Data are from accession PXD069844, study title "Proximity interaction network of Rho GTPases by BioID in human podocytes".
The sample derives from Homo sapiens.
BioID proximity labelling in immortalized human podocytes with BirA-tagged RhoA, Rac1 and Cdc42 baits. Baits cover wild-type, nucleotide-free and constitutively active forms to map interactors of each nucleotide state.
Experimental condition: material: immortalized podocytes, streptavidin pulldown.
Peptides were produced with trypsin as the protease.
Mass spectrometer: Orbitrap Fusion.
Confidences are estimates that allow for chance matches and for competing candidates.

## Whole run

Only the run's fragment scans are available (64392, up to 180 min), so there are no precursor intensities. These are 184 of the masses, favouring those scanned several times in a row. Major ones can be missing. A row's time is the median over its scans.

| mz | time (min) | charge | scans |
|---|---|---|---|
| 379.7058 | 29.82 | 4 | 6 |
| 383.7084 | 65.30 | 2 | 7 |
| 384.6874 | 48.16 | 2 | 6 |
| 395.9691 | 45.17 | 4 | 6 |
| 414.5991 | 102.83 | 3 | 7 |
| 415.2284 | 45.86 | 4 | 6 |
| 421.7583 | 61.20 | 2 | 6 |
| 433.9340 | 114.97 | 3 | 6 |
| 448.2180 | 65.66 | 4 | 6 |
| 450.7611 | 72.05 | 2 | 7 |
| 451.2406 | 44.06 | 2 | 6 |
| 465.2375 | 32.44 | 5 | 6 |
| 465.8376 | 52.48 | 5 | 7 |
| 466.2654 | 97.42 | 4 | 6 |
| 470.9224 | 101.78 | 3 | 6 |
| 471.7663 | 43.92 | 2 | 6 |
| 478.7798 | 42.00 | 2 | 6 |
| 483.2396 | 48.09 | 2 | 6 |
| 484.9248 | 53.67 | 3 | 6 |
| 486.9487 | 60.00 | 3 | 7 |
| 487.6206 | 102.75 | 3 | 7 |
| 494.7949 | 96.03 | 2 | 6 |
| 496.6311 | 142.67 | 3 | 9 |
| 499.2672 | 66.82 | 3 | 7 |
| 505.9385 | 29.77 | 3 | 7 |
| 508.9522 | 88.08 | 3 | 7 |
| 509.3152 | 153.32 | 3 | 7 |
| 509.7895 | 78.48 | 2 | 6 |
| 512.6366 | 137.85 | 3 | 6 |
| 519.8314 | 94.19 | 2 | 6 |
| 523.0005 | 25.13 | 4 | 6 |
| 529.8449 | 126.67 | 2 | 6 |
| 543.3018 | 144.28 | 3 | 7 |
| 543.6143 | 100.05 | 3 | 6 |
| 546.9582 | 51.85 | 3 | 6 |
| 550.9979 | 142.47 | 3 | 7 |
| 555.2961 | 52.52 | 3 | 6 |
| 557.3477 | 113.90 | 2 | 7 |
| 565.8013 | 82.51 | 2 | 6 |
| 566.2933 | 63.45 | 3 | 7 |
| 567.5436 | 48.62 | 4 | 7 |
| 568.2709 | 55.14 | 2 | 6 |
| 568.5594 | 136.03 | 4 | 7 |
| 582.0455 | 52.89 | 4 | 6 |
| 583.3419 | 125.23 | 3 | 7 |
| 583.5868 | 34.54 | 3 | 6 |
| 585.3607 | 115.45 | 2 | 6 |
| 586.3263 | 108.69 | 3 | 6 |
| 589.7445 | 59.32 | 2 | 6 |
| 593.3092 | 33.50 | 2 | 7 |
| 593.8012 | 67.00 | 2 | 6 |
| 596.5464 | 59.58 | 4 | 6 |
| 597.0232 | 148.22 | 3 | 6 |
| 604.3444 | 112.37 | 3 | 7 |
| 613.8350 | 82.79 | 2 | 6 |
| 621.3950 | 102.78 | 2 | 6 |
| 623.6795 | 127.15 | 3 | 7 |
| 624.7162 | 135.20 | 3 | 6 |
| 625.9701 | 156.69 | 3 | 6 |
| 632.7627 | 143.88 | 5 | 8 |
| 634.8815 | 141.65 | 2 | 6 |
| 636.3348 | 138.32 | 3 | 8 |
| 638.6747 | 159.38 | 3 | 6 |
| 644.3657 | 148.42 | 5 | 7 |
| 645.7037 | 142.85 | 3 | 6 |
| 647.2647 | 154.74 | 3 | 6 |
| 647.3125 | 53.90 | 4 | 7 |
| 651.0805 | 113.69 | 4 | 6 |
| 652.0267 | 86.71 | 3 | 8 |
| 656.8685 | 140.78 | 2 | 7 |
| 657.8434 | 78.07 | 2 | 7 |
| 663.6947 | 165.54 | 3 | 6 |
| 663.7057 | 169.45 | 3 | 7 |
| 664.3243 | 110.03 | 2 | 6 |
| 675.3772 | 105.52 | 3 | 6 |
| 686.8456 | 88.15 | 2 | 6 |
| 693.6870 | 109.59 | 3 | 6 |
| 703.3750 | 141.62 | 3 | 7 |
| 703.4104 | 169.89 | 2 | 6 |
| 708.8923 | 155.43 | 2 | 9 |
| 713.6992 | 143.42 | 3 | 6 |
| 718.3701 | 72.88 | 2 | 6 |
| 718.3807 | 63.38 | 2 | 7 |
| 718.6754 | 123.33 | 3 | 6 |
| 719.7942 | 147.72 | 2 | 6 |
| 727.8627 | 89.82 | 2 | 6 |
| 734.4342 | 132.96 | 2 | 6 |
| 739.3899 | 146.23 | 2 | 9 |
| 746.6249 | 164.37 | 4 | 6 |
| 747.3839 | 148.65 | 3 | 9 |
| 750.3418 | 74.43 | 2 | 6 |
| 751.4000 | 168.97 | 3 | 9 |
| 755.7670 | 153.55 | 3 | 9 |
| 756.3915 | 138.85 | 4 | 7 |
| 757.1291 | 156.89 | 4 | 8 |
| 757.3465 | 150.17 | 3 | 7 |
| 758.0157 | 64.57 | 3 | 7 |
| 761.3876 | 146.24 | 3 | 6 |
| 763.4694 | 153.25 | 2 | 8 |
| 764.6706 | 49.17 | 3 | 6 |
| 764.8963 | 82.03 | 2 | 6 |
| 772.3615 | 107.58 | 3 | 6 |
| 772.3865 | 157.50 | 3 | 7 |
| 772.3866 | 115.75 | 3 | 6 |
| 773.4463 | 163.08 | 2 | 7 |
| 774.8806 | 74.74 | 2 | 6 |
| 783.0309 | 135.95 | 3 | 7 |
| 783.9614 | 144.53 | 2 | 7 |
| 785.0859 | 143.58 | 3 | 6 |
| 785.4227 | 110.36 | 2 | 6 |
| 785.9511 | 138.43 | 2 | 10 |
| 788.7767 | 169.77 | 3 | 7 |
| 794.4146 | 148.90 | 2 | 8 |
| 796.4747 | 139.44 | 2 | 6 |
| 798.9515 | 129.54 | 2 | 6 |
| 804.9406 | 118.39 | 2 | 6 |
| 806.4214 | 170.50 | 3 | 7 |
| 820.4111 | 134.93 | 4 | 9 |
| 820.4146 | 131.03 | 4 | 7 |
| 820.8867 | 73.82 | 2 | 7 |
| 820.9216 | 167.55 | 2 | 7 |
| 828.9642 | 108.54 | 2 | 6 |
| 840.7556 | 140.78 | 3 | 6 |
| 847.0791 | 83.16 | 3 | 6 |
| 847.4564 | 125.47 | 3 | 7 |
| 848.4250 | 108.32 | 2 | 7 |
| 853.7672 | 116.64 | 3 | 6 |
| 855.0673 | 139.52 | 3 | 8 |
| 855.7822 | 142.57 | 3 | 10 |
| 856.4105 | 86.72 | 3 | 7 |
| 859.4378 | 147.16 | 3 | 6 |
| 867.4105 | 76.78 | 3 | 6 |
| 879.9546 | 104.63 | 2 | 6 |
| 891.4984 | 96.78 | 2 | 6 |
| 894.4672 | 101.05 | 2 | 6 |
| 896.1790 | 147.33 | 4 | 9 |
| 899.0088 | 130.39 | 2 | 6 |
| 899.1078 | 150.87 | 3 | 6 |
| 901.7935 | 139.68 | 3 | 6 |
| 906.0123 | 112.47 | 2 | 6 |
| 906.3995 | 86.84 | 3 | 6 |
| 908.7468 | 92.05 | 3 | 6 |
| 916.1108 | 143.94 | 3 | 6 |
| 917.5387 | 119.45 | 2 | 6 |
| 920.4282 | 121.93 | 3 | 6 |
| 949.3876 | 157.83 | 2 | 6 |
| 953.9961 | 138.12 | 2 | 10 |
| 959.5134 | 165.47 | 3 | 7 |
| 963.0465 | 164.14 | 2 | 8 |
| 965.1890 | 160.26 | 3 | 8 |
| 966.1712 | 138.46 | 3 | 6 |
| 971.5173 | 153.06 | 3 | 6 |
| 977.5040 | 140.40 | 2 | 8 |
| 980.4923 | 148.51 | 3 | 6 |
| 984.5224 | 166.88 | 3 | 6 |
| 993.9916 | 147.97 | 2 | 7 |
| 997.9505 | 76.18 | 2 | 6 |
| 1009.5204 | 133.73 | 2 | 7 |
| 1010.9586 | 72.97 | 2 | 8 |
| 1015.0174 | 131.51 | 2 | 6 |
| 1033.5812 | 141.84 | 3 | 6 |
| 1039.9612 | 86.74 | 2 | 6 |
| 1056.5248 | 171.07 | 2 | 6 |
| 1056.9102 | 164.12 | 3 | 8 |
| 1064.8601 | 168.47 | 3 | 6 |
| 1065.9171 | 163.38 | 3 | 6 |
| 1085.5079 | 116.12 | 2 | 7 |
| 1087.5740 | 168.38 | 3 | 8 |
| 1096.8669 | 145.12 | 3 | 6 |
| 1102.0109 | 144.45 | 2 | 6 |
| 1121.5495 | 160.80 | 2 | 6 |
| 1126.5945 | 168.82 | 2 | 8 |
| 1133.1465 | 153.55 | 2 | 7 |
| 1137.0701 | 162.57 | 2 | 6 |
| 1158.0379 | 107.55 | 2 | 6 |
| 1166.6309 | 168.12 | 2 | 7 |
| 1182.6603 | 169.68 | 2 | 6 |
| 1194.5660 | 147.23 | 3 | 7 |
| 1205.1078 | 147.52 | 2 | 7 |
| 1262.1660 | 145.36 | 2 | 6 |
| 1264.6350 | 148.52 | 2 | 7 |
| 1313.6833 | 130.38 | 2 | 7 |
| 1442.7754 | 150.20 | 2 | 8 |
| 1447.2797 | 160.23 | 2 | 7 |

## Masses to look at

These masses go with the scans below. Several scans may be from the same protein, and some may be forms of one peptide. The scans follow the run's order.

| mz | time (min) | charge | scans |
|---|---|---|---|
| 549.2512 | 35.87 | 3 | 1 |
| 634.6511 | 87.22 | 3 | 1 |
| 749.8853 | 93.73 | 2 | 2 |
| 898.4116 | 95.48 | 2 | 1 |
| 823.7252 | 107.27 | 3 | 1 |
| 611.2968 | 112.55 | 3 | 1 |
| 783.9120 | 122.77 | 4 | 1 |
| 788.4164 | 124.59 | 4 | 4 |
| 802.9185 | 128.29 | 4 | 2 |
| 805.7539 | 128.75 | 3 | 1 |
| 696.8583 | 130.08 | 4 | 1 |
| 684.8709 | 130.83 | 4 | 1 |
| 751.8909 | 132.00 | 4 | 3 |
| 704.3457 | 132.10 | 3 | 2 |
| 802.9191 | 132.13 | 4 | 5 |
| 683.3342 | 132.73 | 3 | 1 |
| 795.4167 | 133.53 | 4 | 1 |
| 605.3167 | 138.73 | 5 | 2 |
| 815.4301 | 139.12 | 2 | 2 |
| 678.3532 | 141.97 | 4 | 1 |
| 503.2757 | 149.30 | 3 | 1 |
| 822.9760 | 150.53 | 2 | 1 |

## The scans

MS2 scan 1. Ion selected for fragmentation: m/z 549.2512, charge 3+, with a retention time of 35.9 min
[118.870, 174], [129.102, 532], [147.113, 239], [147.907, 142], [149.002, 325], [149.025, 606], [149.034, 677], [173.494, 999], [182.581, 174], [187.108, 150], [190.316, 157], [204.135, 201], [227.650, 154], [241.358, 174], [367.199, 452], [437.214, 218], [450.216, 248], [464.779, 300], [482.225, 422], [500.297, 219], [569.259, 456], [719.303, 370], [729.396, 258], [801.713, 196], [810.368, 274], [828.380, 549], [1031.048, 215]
Peaks accounted for: 147.113 -> y1 +K, 367.199 -> y3 +GY, 482.225 -> y4 +N(deam), 569.259 -> y5 +S, 828.380 -> y8 +GTT, 719.303 -> b6, 129.102 -> y1-H2O, 810.368 -> y8-H2O
Leading candidate: M(ox)KENAEVGTTSN(deam)GYK
Conf.: 90%

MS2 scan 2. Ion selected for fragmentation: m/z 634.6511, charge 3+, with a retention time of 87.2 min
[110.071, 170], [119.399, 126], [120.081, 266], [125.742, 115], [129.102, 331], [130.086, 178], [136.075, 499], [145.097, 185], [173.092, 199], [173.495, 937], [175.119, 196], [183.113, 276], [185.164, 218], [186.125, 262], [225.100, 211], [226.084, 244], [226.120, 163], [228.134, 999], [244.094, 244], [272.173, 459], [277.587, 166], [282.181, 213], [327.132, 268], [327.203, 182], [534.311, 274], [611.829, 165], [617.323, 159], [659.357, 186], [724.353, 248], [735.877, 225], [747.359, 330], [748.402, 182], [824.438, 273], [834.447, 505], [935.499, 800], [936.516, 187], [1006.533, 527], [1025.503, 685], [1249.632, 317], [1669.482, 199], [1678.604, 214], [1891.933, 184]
Peaks accounted for: 175.119 -> y1 +R, 272.173 -> y2 +P, 186.125 -> y3++ +V, 534.311 -> y4 +Y, 834.447 -> y7 +GGK(cm), 935.499 -> y8 +T, 1006.533 -> y9 +A, 1249.632 -> y11 +NE, 228.134 -> b2 +IN, 327.203 -> b3 +V, 136.075 -> Y immonium
Leading candidate: INVYYNEATGGK(cm)YVPR
Conf.: 70%

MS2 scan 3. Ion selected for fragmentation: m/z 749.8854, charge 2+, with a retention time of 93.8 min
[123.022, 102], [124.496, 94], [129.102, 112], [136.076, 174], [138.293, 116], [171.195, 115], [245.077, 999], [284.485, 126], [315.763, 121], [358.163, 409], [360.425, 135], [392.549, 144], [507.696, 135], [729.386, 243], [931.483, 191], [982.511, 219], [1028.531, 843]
Peaks accounted for: 729.386 -> y6, 931.483 -> y8 +TT, 1028.531 -> y9 +P, 245.077 -> b2 +DE, 358.163 -> b3 +I, 129.102 -> y1-H2O
Leading candidate: DEILPTTPIS(fo)EQK
Conf.: 35%

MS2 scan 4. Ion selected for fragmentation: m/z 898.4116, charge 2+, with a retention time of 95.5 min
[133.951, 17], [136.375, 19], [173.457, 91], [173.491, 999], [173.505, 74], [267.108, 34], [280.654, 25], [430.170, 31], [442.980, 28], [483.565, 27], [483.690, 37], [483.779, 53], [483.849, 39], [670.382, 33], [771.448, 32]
Peaks accounted for: 267.108 -> b2 +EH, 430.170 -> b3 +Y
Leading candidate: EHYSSLC(cm)SLSDQLAGK
Conf.: 60%

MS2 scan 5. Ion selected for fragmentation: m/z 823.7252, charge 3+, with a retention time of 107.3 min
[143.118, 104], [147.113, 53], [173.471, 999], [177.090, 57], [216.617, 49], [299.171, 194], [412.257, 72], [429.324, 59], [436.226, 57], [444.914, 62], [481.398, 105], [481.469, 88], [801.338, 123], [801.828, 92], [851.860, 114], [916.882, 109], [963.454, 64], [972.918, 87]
Peaks accounted for: 147.113 -> y1 +K, 801.338 -> y13++, 851.860 -> y14++ +T, 972.918 -> y16++ +LE, 299.171 -> b3 +AVQ, 412.257 -> b4 +L, 143.118 -> a2
Leading candidate: AVQLLLETSADNQHYYC(cm)DSLK
Conf.: 90%

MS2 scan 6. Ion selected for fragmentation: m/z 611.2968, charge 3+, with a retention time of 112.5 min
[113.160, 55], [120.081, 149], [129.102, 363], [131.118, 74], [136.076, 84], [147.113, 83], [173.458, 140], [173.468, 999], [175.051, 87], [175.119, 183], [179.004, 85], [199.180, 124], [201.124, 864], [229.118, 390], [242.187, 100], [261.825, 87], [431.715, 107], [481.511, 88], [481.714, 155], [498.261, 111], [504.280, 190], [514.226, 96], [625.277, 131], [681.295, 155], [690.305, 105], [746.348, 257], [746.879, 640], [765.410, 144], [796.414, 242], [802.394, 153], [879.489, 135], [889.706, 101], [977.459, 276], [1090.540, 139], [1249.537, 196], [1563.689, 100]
Peaks accounted for: -
Leading candidate: none found

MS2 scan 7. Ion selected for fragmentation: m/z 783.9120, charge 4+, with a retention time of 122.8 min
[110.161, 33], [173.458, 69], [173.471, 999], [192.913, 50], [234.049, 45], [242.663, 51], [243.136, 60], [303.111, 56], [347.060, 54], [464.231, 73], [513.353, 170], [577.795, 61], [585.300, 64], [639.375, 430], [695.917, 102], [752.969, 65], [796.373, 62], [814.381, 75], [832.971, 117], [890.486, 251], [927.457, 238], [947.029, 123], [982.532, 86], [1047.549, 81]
Peaks accounted for: 513.353 -> y4, 639.375 -> y11++, 695.917 -> y12++ +L, 832.971 -> y14++ +C(cm)I, 890.486 -> y15++ +D, 947.029 -> y16++ +L, 982.532 -> y17++ +A, 814.381 -> b9, 927.457 -> b10 +L, 464.231 -> b10++, 585.300 -> b12++ +LE, 796.373 -> b9-H2O, 243.136 -> internal LE
Leading candidate: KD(-h2o)GNASGTTLLEALDC(cm)ILPPTRPTDKPLR
Conf.: 15%
Alternative assignments: KDGNASGT(-h2o)TLLEALDC(cm)ILPPTRPTDKPLR, probability 5%; KDGNASGTT(-h2o)LLEALDC(cm)ILPPTRPTDKPLR, probability 5%; KDGNAS(-h2o)GTTLLEALDC(cm)ILPPTRPTDKPLR, probability 5%
Too few site-determining ions to place the modification firmly.

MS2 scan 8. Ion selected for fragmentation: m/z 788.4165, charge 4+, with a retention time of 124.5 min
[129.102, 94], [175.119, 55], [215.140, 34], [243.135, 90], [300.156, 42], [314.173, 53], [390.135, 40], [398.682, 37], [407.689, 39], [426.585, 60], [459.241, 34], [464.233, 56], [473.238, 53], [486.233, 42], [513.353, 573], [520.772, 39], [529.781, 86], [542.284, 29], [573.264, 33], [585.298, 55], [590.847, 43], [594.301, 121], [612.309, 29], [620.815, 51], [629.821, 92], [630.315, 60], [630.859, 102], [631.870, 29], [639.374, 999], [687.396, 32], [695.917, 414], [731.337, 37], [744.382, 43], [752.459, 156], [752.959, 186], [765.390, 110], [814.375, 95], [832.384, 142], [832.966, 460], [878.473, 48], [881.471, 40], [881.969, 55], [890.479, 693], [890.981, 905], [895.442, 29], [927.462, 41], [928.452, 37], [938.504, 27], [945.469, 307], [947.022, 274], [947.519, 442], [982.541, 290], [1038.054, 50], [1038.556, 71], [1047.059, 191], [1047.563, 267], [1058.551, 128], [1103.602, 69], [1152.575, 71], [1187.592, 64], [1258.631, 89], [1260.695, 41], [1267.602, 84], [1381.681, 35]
Peaks accounted for: 175.119 -> y1 +R, 513.353 -> y4 +KPL, 590.847 -> y10++, 639.374 -> y11++ +P, 426.585 -> y11+++, 695.917 -> y12++ +L, 752.459 -> y13++ +I, 832.966 -> y14++ +C(cm), 890.479 -> y15++ +D, 947.022 -> y16++ +L, 982.541 -> y17++ +A, 1047.059 -> y18++ +E, 1103.602 -> y19++ +L, 486.233 -> b5, 573.264 -> b6 +S, 731.337 -> b8 +GT, 832.384 -> b9 +T, 945.469 -> b10 +L, 473.238 -> b10++, 1058.551 -> b11 +L, 529.781 -> b11++, 1187.592 -> b12 +E, 594.301 -> b12++, 1258.631 -> b13 +A, 629.821 -> b13++, 630.859 -> y11-NH3++, 687.396 -> y12-NH3++, 881.471 -> y15-H2O++, 881.969 -> y15-NH3++, 938.504 -> y16-NH3++, 1038.054 -> y18-H2O++, 1038.556 -> y18-NH3++, 814.375 -> b9-H2O, 407.689 -> b9-H2O++, 927.462 -> b10-H2O, 464.233 -> b10-H2O++, 520.772 -> b11-H2O++, 585.298 -> b12-H2O++, 620.815 -> b13-H2O++, 215.140 -> internal TL, 243.135 -> internal LE, 300.156 -> internal ALD, 314.173 -> internal LEA, 390.135 -> internal LDC(cm), 752.959 -> y13++ 13C, 890.981 -> y15++ 13C, 947.519 -> y16++ 13C, 1047.563 -> y18++ 13C
Leading candidate: KDGNASGTTLLEALDC(cm)ILPPTRPTDKPLR
Conf.: 99%

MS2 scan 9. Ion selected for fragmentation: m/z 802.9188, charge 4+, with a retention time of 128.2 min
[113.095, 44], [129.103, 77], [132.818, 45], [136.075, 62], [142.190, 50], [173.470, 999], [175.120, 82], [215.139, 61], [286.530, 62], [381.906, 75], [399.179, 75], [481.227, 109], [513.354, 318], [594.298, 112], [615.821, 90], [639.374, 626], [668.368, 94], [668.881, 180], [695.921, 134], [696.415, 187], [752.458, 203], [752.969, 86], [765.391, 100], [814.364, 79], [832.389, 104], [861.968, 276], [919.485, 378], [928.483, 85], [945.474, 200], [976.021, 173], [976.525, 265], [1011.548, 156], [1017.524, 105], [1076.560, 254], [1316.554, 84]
Peaks accounted for: -
Leading candidate: none found

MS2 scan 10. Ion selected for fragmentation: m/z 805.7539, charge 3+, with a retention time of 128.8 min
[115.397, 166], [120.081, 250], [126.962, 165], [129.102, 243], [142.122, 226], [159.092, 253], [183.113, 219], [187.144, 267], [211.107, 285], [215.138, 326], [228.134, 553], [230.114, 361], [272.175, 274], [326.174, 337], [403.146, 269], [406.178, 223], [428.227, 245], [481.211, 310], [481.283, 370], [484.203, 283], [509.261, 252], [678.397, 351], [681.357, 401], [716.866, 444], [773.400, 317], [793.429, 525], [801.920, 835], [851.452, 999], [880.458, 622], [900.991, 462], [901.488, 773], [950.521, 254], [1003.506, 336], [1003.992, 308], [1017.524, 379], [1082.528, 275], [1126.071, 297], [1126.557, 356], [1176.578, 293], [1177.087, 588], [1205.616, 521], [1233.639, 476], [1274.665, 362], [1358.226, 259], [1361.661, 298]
Peaks accounted for: 678.397 -> y6, 793.429 -> y7 +N(deam), 880.458 -> y8 +S, 1017.524 -> y9 +H, 509.261 -> y9++, 1274.665 -> y12 +SGL, 681.357 -> y13++ +S, 716.866 -> y14++ +A, 773.400 -> y15++ +I, 801.920 -> y16++ +G, 851.452 -> y17++ +V, 900.991 -> y18++ +V, 950.521 -> y19++ +V, 215.138 -> b2 +IT, 326.174 -> b3-H2O, 187.144 -> a2, 403.146 -> internal TEGD, 120.081 -> F immonium, 901.488 -> y18++ 13C
Leading candidate: ITEGDVVVGIASSGLHSN(deam)GFSLVR
Conf.: 98%

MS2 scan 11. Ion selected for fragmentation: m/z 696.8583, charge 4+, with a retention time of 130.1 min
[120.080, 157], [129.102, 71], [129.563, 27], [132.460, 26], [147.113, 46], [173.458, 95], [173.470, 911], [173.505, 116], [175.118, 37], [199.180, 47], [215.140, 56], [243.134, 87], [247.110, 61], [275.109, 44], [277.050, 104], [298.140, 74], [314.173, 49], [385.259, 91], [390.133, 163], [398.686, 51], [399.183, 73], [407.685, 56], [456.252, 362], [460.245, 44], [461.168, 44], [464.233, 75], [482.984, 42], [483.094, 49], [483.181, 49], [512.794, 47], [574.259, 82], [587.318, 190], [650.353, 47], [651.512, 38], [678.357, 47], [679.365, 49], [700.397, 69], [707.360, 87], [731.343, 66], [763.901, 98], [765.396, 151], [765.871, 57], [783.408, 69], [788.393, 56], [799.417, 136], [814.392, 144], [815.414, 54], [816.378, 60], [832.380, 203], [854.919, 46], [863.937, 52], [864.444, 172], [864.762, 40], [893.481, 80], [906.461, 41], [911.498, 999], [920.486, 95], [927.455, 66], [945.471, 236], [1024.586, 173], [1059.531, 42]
Compared with scan 8, the neutral mass is about 366.23 Da lighter. Recurring here: scan 8's b8, b9 and b10. Shifted by that mass, divided by the ion's charge: that scan's y11++ to 456.252 (y8++ here), y12++ to 512.794 (y9++ here), y15++ to 707.360 (y12++ here), y16++ to 763.901 (y13++ here), y17++ to 799.417 (y14++ here).
Peaks accounted for: 147.113 -> y1 +K, 460.245 -> y4 +PTD, 911.498 -> y8, 456.252 -> y8++, 1024.586 -> y9 +L, 512.794 -> y9++, 707.360 -> y12++ +DC(cm)I, 763.901 -> y13++ +L, 799.417 -> y14++ +A, 863.937 -> y15++ +E, 920.486 -> y16++ +L, 731.343 -> b8, 832.380 -> b9 +T, 945.471 -> b10 +L, 129.102 -> y1-H2O, 893.481 -> y8-H2O, 407.685 -> b9-H2O++, 927.455 -> b10-H2O, 464.233 -> b10-H2O++, 215.140 -> internal TL, 243.134 -> internal LE, 247.110 -> internal C(cm)I-CO, 275.109 -> internal C(cm)I, 277.050 -> internal DC(cm), 314.173 -> internal LEA, 390.133 -> internal LDC(cm), 461.168 -> internal ALDC(cm)
Leading candidate: KDGNASGTTLLEALDC(cm)ILPPTRPTDK
Conf.: 90%

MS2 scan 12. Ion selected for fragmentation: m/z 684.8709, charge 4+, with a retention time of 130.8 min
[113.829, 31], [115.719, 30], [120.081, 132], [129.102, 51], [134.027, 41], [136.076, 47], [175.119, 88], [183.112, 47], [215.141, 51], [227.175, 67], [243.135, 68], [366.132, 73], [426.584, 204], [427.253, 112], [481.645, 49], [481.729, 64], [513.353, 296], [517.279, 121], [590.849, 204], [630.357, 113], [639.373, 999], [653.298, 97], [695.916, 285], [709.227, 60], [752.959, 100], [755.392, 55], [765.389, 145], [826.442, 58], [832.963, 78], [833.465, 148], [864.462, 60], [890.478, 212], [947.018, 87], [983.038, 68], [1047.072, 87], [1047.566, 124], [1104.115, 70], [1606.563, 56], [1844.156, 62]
Compared with scan 8, the neutral mass is about 414.18 Da lighter. Shared peaks include that scan's y10++, y11++, y11+++, y12++, y14++, y15++, y16++ and y18++.
Peaks accounted for: 175.119 -> y1 +R, 513.353 -> y4 +KPL, 590.849 -> y10++, 639.373 -> y11++ +P, 426.584 -> y11+++, 695.916 -> y12++ +L, 832.963 -> y14++ +C(cm)I, 890.478 -> y15++ +D, 947.018 -> y16++ +L, 1047.072 -> y18++ +EA, 755.392 -> b8-H2O, 826.442 -> b9-H2O, 215.141 -> internal TL, 227.175 -> internal LL, 243.135 -> internal LE, 833.465 -> y14++ 13C, 1047.566 -> y18++ 13C
Leading candidate: ASGTTLLEALDC(cm)ILPPTRPTDKPLR
Conf.: 90%

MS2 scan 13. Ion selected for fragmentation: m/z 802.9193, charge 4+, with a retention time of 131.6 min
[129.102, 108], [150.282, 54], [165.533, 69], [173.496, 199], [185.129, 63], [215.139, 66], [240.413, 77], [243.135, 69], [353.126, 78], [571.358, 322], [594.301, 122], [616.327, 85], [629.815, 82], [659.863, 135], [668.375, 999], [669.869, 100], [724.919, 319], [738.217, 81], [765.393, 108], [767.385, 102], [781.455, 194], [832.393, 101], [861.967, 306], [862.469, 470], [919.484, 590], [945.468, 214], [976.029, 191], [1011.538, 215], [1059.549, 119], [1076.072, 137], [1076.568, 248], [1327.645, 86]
Peaks accounted for: 571.358 -> y4, 668.375 -> y11++, 724.919 -> y12++ +L, 781.455 -> y13++ +I, 861.967 -> y14++ +C(cm), 919.484 -> y15++ +D, 976.029 -> y16++ +L, 1011.538 -> y17++ +A, 1076.072 -> y18++ +E, 832.393 -> b9, 945.468 -> b10 +L, 594.301 -> b12++ +LE, 629.815 -> b13++ +A, 659.863 -> y11-NH3++, 185.129 -> internal AL, 215.139 -> internal TL, 243.135 -> internal LE, 862.469 -> y14++ 13C, 1076.568 -> y18++ 13C
Leading candidate: KDGNASGTTLLEALDC(cm)ILPPTRPTDK(cm)PLR
Conf.: 35%

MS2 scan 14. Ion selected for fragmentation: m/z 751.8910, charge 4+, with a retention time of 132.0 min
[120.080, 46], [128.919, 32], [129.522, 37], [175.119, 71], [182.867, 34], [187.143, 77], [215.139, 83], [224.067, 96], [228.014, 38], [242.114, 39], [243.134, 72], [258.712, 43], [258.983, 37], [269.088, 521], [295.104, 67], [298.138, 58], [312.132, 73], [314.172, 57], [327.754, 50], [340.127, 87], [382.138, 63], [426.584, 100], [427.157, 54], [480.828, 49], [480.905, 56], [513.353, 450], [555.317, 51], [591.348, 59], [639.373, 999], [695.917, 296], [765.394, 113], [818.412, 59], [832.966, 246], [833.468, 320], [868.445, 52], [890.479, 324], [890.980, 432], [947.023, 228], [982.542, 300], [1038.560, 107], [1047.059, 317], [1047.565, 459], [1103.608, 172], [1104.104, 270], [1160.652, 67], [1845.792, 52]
Peaks accounted for: 175.119 -> y1 +R, 513.353 -> y4 +KPL, 639.373 -> y11++, 426.584 -> y11+++, 695.917 -> y12++ +L, 832.966 -> y14++ +C(cm)I, 890.479 -> y15++ +D, 947.023 -> y16++ +L, 982.542 -> y17++ +A, 1047.059 -> y18++ +E, 1103.608 -> y19++ +L, 269.088 -> b3 +D(-h2o)GN, 340.127 -> b4 +A, 427.157 -> b5 +S, 1038.560 -> y18-NH3++, 312.132 -> a4, 187.143 -> internal TL-CO, 215.139 -> internal TL, 243.134 -> internal LE, 314.172 -> internal LEA, 833.468 -> y14++ 13C, 890.980 -> y15++ 13C, 1047.565 -> y18++ 13C, 1104.104 -> y19++ 13C
Leading candidate: D(-h2o)GNASGTTLLEALDC(cm)ILPPTRPTDKPLR
Conf.: 35%

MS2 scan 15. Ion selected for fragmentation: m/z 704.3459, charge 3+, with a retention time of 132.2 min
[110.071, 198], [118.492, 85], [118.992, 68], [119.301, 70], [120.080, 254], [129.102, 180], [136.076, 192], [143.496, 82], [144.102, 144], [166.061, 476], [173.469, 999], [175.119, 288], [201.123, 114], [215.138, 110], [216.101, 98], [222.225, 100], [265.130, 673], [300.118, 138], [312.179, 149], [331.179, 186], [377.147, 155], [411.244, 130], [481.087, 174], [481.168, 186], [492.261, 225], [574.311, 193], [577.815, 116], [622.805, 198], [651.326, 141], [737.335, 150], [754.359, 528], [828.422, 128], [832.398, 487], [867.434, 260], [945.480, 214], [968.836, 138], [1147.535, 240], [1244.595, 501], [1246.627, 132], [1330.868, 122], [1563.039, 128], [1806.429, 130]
Peaks accounted for: 175.119 -> y1 +R, 312.179 -> y2 +H, 411.244 -> y3 +V, 574.311 -> y4 +Y, 832.398 -> y6 +EE, 945.480 -> y7 +I, 1147.535 -> y9 +SD, 1244.595 -> y10 +P, 622.805 -> y10++, 166.061 -> b1 +(fo)-H, 265.130 -> b2 +V, 492.261 -> b4 +IN, 754.359 -> b6 +FD, 867.434 -> b7 +L, 737.335 -> b6-NH3, 300.118 -> internal PSD, 377.147 -> internal NFD, 110.071 -> H immonium, 120.080 -> F immonium, 136.076 -> Y immonium
Leading candidate: (fo)-HVINFDLPSDIEEYVHR
Conf.: 85%

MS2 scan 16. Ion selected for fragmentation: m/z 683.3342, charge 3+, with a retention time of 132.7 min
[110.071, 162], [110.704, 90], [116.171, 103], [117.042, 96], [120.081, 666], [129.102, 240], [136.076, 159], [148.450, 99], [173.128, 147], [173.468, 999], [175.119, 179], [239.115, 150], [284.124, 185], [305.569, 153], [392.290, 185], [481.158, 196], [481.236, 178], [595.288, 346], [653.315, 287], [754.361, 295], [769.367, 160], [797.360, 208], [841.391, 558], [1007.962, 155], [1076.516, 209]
Peaks accounted for: 175.119 -> y1 +R, 653.315 -> y5, 754.361 -> y6 +T, 841.391 -> y7 +S, 797.360 -> b8, 1076.516 -> b11-H2O, 769.367 -> a8, 110.071 -> H immonium, 120.081 -> F immonium
Leading candidate: SGVDGPHFPLSLSTC(cm)LFGR
Conf.: 90%

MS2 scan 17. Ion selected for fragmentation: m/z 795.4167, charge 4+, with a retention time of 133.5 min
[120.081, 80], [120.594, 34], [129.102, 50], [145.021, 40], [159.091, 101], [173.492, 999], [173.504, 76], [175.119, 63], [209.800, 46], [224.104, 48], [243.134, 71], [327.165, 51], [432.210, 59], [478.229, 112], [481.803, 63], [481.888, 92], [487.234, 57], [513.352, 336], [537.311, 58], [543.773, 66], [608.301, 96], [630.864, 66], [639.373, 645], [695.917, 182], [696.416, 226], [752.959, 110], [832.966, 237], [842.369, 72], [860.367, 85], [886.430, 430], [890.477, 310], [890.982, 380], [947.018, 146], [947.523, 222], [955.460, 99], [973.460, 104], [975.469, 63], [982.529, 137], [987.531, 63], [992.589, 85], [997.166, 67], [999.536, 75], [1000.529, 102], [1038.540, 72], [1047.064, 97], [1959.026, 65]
Peaks accounted for: 175.119 -> y1 +R, 513.352 -> y4 +KPL, 639.373 -> y11++, 695.917 -> y12++ +L, 832.966 -> y14++ +C(cm)I, 890.477 -> y15++ +D, 947.018 -> y16++ +L, 982.529 -> y17++ +A, 1047.064 -> y18++ +E, 860.367 -> b9, 973.460 -> b10 +L, 487.234 -> b10++, 543.773 -> b11++ +L, 608.301 -> b12++ +E, 630.864 -> y11-NH3++, 1038.540 -> y18-NH3++, 842.369 -> b9-H2O, 955.460 -> b10-H2O, 478.229 -> b10-H2O++, 243.134 -> internal LE, 696.416 -> y12++ 13C, 890.982 -> y15++ 13C, 947.523 -> y16++ 13C
Leading candidate: KDGNAS(fo)GTTLLEALDC(cm)ILPPTRPTDKPLR
Conf.: 20%
Alternative assignments: KDGNASGT(fo)TLLEALDC(cm)ILPPTRPTDKPLR, probability 5%; KDGNASGTT(fo)LLEALDC(cm)ILPPTRPTDKPLR, probability 5%
Too few site-determining ions to place the modification firmly.

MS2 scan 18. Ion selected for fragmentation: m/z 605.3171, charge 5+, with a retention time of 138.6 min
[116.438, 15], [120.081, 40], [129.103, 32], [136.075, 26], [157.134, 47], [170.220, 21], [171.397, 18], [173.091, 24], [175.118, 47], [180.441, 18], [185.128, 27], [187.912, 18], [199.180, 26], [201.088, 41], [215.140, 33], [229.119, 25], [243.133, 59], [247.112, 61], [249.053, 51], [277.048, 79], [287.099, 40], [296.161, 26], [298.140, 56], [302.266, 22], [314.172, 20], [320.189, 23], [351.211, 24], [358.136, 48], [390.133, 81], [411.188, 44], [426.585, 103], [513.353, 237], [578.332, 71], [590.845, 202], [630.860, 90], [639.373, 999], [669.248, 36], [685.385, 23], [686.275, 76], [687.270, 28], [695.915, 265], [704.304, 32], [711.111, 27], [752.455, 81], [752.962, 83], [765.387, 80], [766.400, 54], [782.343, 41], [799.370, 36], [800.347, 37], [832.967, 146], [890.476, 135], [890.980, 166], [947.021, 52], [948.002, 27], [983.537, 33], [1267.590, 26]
Compared with scan 8, this peptide measures about 128.09 Da lighter. The peaks in common include that scan's y10++, y11++, y11+++, y12++, y13++, y14++, y15++ and y16++. Moved by the same mass: scan 8's b5 to 358.136 (b4 here).
Peaks accounted for: 175.118 -> y1 +R, 513.353 -> y4 +KPL, 590.845 -> y10++, 639.373 -> y11++ +P, 426.585 -> y11+++, 695.915 -> y12++ +L, 752.455 -> y13++ +I, 832.967 -> y14++ +C(cm), 890.476 -> y15++ +D, 947.021 -> y16++ +L, 287.099 -> b3 +DGN, 358.136 -> b4 +A, 630.860 -> y11-NH3++, 686.275 -> b8-H2O, 799.370 -> b9-H2O, 800.347 -> b9-NH3, 157.134 -> internal AL-CO, 173.091 -> internal EA-CO, 185.128 -> internal AL, 201.088 -> internal EA, 215.140 -> internal TL, 229.119 -> internal LD, 243.133 -> internal LE, 249.053 -> internal DC(cm)-CO, 277.048 -> internal DC(cm), 296.161 -> internal PPT, 314.172 -> internal LEA, 390.133 -> internal LDC(cm), 752.962 -> y13++ 13C, 890.980 -> y15++ 13C
Leading candidate: DGNASGTTLLEALDC(cm)ILPPTRPTDKPLR
Conf.: 90%

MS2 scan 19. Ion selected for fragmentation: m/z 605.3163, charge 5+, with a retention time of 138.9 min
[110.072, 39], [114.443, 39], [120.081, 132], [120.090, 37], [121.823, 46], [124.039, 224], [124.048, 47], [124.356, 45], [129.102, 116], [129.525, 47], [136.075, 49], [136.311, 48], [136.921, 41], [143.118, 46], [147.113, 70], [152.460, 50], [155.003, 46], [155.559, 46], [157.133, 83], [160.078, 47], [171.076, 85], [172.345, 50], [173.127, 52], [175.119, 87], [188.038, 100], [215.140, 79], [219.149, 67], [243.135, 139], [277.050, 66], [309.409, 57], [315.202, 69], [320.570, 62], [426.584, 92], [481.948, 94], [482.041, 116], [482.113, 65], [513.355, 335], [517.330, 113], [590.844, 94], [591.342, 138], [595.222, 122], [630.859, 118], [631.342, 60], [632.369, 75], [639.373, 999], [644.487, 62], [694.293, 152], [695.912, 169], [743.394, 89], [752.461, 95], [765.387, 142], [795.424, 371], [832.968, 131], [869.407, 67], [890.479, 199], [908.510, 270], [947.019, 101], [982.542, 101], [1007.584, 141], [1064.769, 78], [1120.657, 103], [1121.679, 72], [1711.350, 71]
The same precursor as scan 18 and at about the same time. Shared peaks include scan 18's y10++, y11++, y11+++, y12++, y13++, y14++, y15++ and y16++.
Peaks accounted for: 175.119 -> y1 +R, 513.355 -> y4 +KPL, 590.844 -> y10++, 639.373 -> y11++ +P, 426.584 -> y11+++, 695.912 -> y12++ +L, 752.461 -> y13++ +I, 832.968 -> y14++ +C(cm), 890.479 -> y15++ +D, 947.019 -> y16++ +L, 982.542 -> y17++ +A, 630.859 -> y11-NH3++
Leading candidate: DGNASGTTLLEALDC(cm)ILPPTRPTDKPLR
Conf.: 90%

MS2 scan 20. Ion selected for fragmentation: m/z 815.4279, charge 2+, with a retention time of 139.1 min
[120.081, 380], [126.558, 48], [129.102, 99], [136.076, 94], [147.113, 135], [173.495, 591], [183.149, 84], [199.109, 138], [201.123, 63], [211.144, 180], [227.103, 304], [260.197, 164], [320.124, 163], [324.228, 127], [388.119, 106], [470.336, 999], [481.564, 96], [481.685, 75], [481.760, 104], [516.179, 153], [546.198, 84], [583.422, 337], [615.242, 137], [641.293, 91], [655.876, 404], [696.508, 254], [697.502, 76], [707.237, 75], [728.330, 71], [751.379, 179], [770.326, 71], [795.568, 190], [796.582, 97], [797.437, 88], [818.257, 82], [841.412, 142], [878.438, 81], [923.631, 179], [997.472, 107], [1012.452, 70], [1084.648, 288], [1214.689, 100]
Peaks accounted for: 147.113 -> y1 +K, 260.197 -> y2 +L, 470.336 -> y4 +PL, 583.422 -> y5 +L, 696.508 -> y6 +I, 795.568 -> y7 +V, 923.631 -> y8 +Q, 1084.648 -> y9 +C(cm), 655.876 -> y11++ +PE, 320.124 -> b3 +FGD, 707.237 -> b6 +PEC(cm), 129.102 -> y1-H2O, 818.257 -> b7-NH3, 183.149 -> internal LP-CO, 199.109 -> internal PE-CO, 211.144 -> internal LP, 227.103 -> internal PE, 324.228 -> internal ILP, 388.119 -> internal PEC(cm), 516.179 -> internal PEC(cm)Q, 615.242 -> internal PEC(cm)QV, 728.330 -> internal PEC(cm)QVI, 120.081 -> F immonium
Leading candidate: FGDPEC(cm)QVILPLLK
Conf.: 99%

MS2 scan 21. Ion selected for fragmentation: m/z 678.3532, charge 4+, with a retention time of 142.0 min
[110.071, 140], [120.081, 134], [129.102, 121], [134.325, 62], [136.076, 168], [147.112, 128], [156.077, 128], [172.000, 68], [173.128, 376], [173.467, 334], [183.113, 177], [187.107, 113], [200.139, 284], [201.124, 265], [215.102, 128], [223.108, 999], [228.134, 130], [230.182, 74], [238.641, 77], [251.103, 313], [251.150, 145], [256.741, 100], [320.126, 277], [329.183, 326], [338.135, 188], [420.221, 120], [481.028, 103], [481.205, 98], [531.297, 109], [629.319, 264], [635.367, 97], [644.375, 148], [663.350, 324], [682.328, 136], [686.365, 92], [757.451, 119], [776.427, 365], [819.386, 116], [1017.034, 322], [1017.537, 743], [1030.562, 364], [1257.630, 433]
Peaks accounted for: 147.112 -> y1 +K, 420.221 -> y3 +SW, 682.328 -> y5 +DF, 819.386 -> y6 +H, 1257.630 -> y10, 629.319 -> y10++, 1017.034 -> y17++, 251.103 -> b2 +SY, 338.135 -> b3 +S, 129.102 -> y1-H2O, 320.126 -> b3-H2O, 223.108 -> a2, 173.128 -> internal SL-CO, 183.113 -> internal SL-H2O, 200.139 -> internal QV-CO, 201.124 -> internal SL, 228.134 -> internal QV, 251.150 -> internal LH, 329.183 -> internal SLQ, 663.350 -> internal PSDILH, 110.071 -> H immonium, 120.081 -> F immonium, 136.076 -> Y immonium, 1017.537 -> y17++ 13C
Leading candidate: SYSLQVPSDILHLPVELHDFSWK
Conf.: 90%

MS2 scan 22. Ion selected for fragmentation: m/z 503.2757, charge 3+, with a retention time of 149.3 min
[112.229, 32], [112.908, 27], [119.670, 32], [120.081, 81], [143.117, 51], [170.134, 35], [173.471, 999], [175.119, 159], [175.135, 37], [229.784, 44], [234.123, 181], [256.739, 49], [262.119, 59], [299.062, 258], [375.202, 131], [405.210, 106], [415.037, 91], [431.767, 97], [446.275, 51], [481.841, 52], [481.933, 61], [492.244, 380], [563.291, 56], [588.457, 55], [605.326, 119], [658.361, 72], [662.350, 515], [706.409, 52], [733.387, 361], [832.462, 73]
Peaks accounted for: 175.119 -> y1 +R, 405.210 -> y3 +TE, 492.244 -> y4 +S, 605.326 -> y5 +L, 662.350 -> y6 +G, 733.387 -> y7 +A, 832.462 -> y8 +V, 262.119 -> b2 +NF, 375.202 -> b3 +L, 563.291 -> b5 +TS, 658.361 -> b6-H2O, 234.123 -> a2, 120.081 -> F immonium
Leading candidate: NFLTSLVAGLSTER
Conf.: 99%

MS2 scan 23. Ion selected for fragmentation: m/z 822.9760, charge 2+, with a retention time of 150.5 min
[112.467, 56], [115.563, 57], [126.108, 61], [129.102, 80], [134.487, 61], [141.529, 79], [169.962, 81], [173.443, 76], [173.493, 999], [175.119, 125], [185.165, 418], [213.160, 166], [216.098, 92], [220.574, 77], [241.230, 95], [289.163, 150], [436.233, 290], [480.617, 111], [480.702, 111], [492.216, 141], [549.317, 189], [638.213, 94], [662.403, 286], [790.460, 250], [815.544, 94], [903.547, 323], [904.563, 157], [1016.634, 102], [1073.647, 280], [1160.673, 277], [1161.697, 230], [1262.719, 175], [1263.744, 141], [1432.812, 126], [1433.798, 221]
Peaks accounted for: 175.119 -> y1 +R, 289.163 -> y2 +N, 436.233 -> y3 +F, 549.317 -> y4 +L, 662.403 -> y5 +L, 790.460 -> y6 +Q, 903.547 -> y7 +L, 1016.634 -> y8 +L, 1073.647 -> y9 +G, 1160.673 -> y10 +S, 1432.812 -> y13 +GNT, 213.160 -> b2 +VL, 185.165 -> a2, 216.098 -> internal NT
Leading candidate: VLGNTSGLLQLLFNR
Conf.: 99%

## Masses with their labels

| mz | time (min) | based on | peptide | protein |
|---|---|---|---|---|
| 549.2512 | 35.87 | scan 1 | M(ox)KENAEVGTTSN(deam)GYK | DSC2 |
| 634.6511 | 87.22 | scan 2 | INVYYNEATGGK(cm)YVPR (uncertain) | TUBB4B, if the peptide is right |
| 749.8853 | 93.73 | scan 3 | DEILPTTPIS(fo)EQK (only a guess) | RPS3, if the peptide is right |
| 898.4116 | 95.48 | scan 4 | EHYSSLC(cm)SLSDQLAGK (uncertain) | STEAP3, if the peptide is right |
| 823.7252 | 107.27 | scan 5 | AVQLLLETSADNQHYYC(cm)DSLK | WDR11 |
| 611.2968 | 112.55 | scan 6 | unknown | - |
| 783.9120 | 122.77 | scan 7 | KD(-h2o)GNASGTTLLEALDC(cm)ILPPTRPTDKPLR (only a guess) | EEF1A1 (or a close relative), if the peptide is right |
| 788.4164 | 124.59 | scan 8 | KDGNASGTTLLEALDC(cm)ILPPTRPTDKPLR | EEF1A1 (or a close relative) |
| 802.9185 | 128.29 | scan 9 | unknown | - |
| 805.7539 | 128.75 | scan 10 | ITEGDVVVGIASSGLHSN(deam)GFSLVR | GART |
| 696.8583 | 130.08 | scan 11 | KDGNASGTTLLEALDC(cm)ILPPTRPTDK | EEF1A1 (or a close relative) |
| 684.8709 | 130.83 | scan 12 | ASGTTLLEALDC(cm)ILPPTRPTDKPLR | EEF1A1 (or a close relative) |
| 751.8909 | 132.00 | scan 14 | D(-h2o)GNASGTTLLEALDC(cm)ILPPTRPTDKPLR (only a guess) | EEF1A1 (or a close relative), if the peptide is right |
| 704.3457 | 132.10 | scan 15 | (fo)-HVINFDLPSDIEEYVHR | DDX3X (or a close relative) |
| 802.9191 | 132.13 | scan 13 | KDGNASGTTLLEALDC(cm)ILPPTRPTDK(cm)PLR (only a guess) | EEF1A1 (or a close relative), if the peptide is right |
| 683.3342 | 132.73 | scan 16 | SGVDGPHFPLSLSTC(cm)LFGR | MKI67 |
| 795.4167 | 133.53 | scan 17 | KDGNAS(fo)GTTLLEALDC(cm)ILPPTRPTDKPLR (only a guess) | EEF1A1 (or a close relative), if the peptide is right |
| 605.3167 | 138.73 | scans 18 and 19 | DGNASGTTLLEALDC(cm)ILPPTRPTDKPLR | EEF1A1 (or a close relative) |
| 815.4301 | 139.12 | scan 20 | FGDPEC(cm)QVILPLLK | GART |
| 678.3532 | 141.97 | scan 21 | SYSLQVPSDILHLPVELHDFSWK | CDCP1 |
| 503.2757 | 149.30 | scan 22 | NFLTSLVAGLSTER | LTN1 |
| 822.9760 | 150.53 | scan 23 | VLGNTSGLLQLLFNR | LTN1 |

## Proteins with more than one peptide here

- Scans 8, 11, 12, 18 and 19: 4 peptides of Elongation factor 1-alpha 1 (EEF1A1, P68104). These scans cover residues 219-247 of its 462 residues. Each could also come from a close relative. Scans 7, 13, 14 and 17 may belong here too.
- Scans 10 and 20: 2 peptides of Trifunctional purine biosynthetic protein adenosine-3 (GART, P22102). These scans cover residues 293-306 and 605-628 of its 1010 residues.
- Scans 22 and 23: 2 peptides of E3 ubiquitin-protein ligase listerin (LTN1, O94822). These scans cover residues 384-397 and 1066-1080 of its 1766 residues.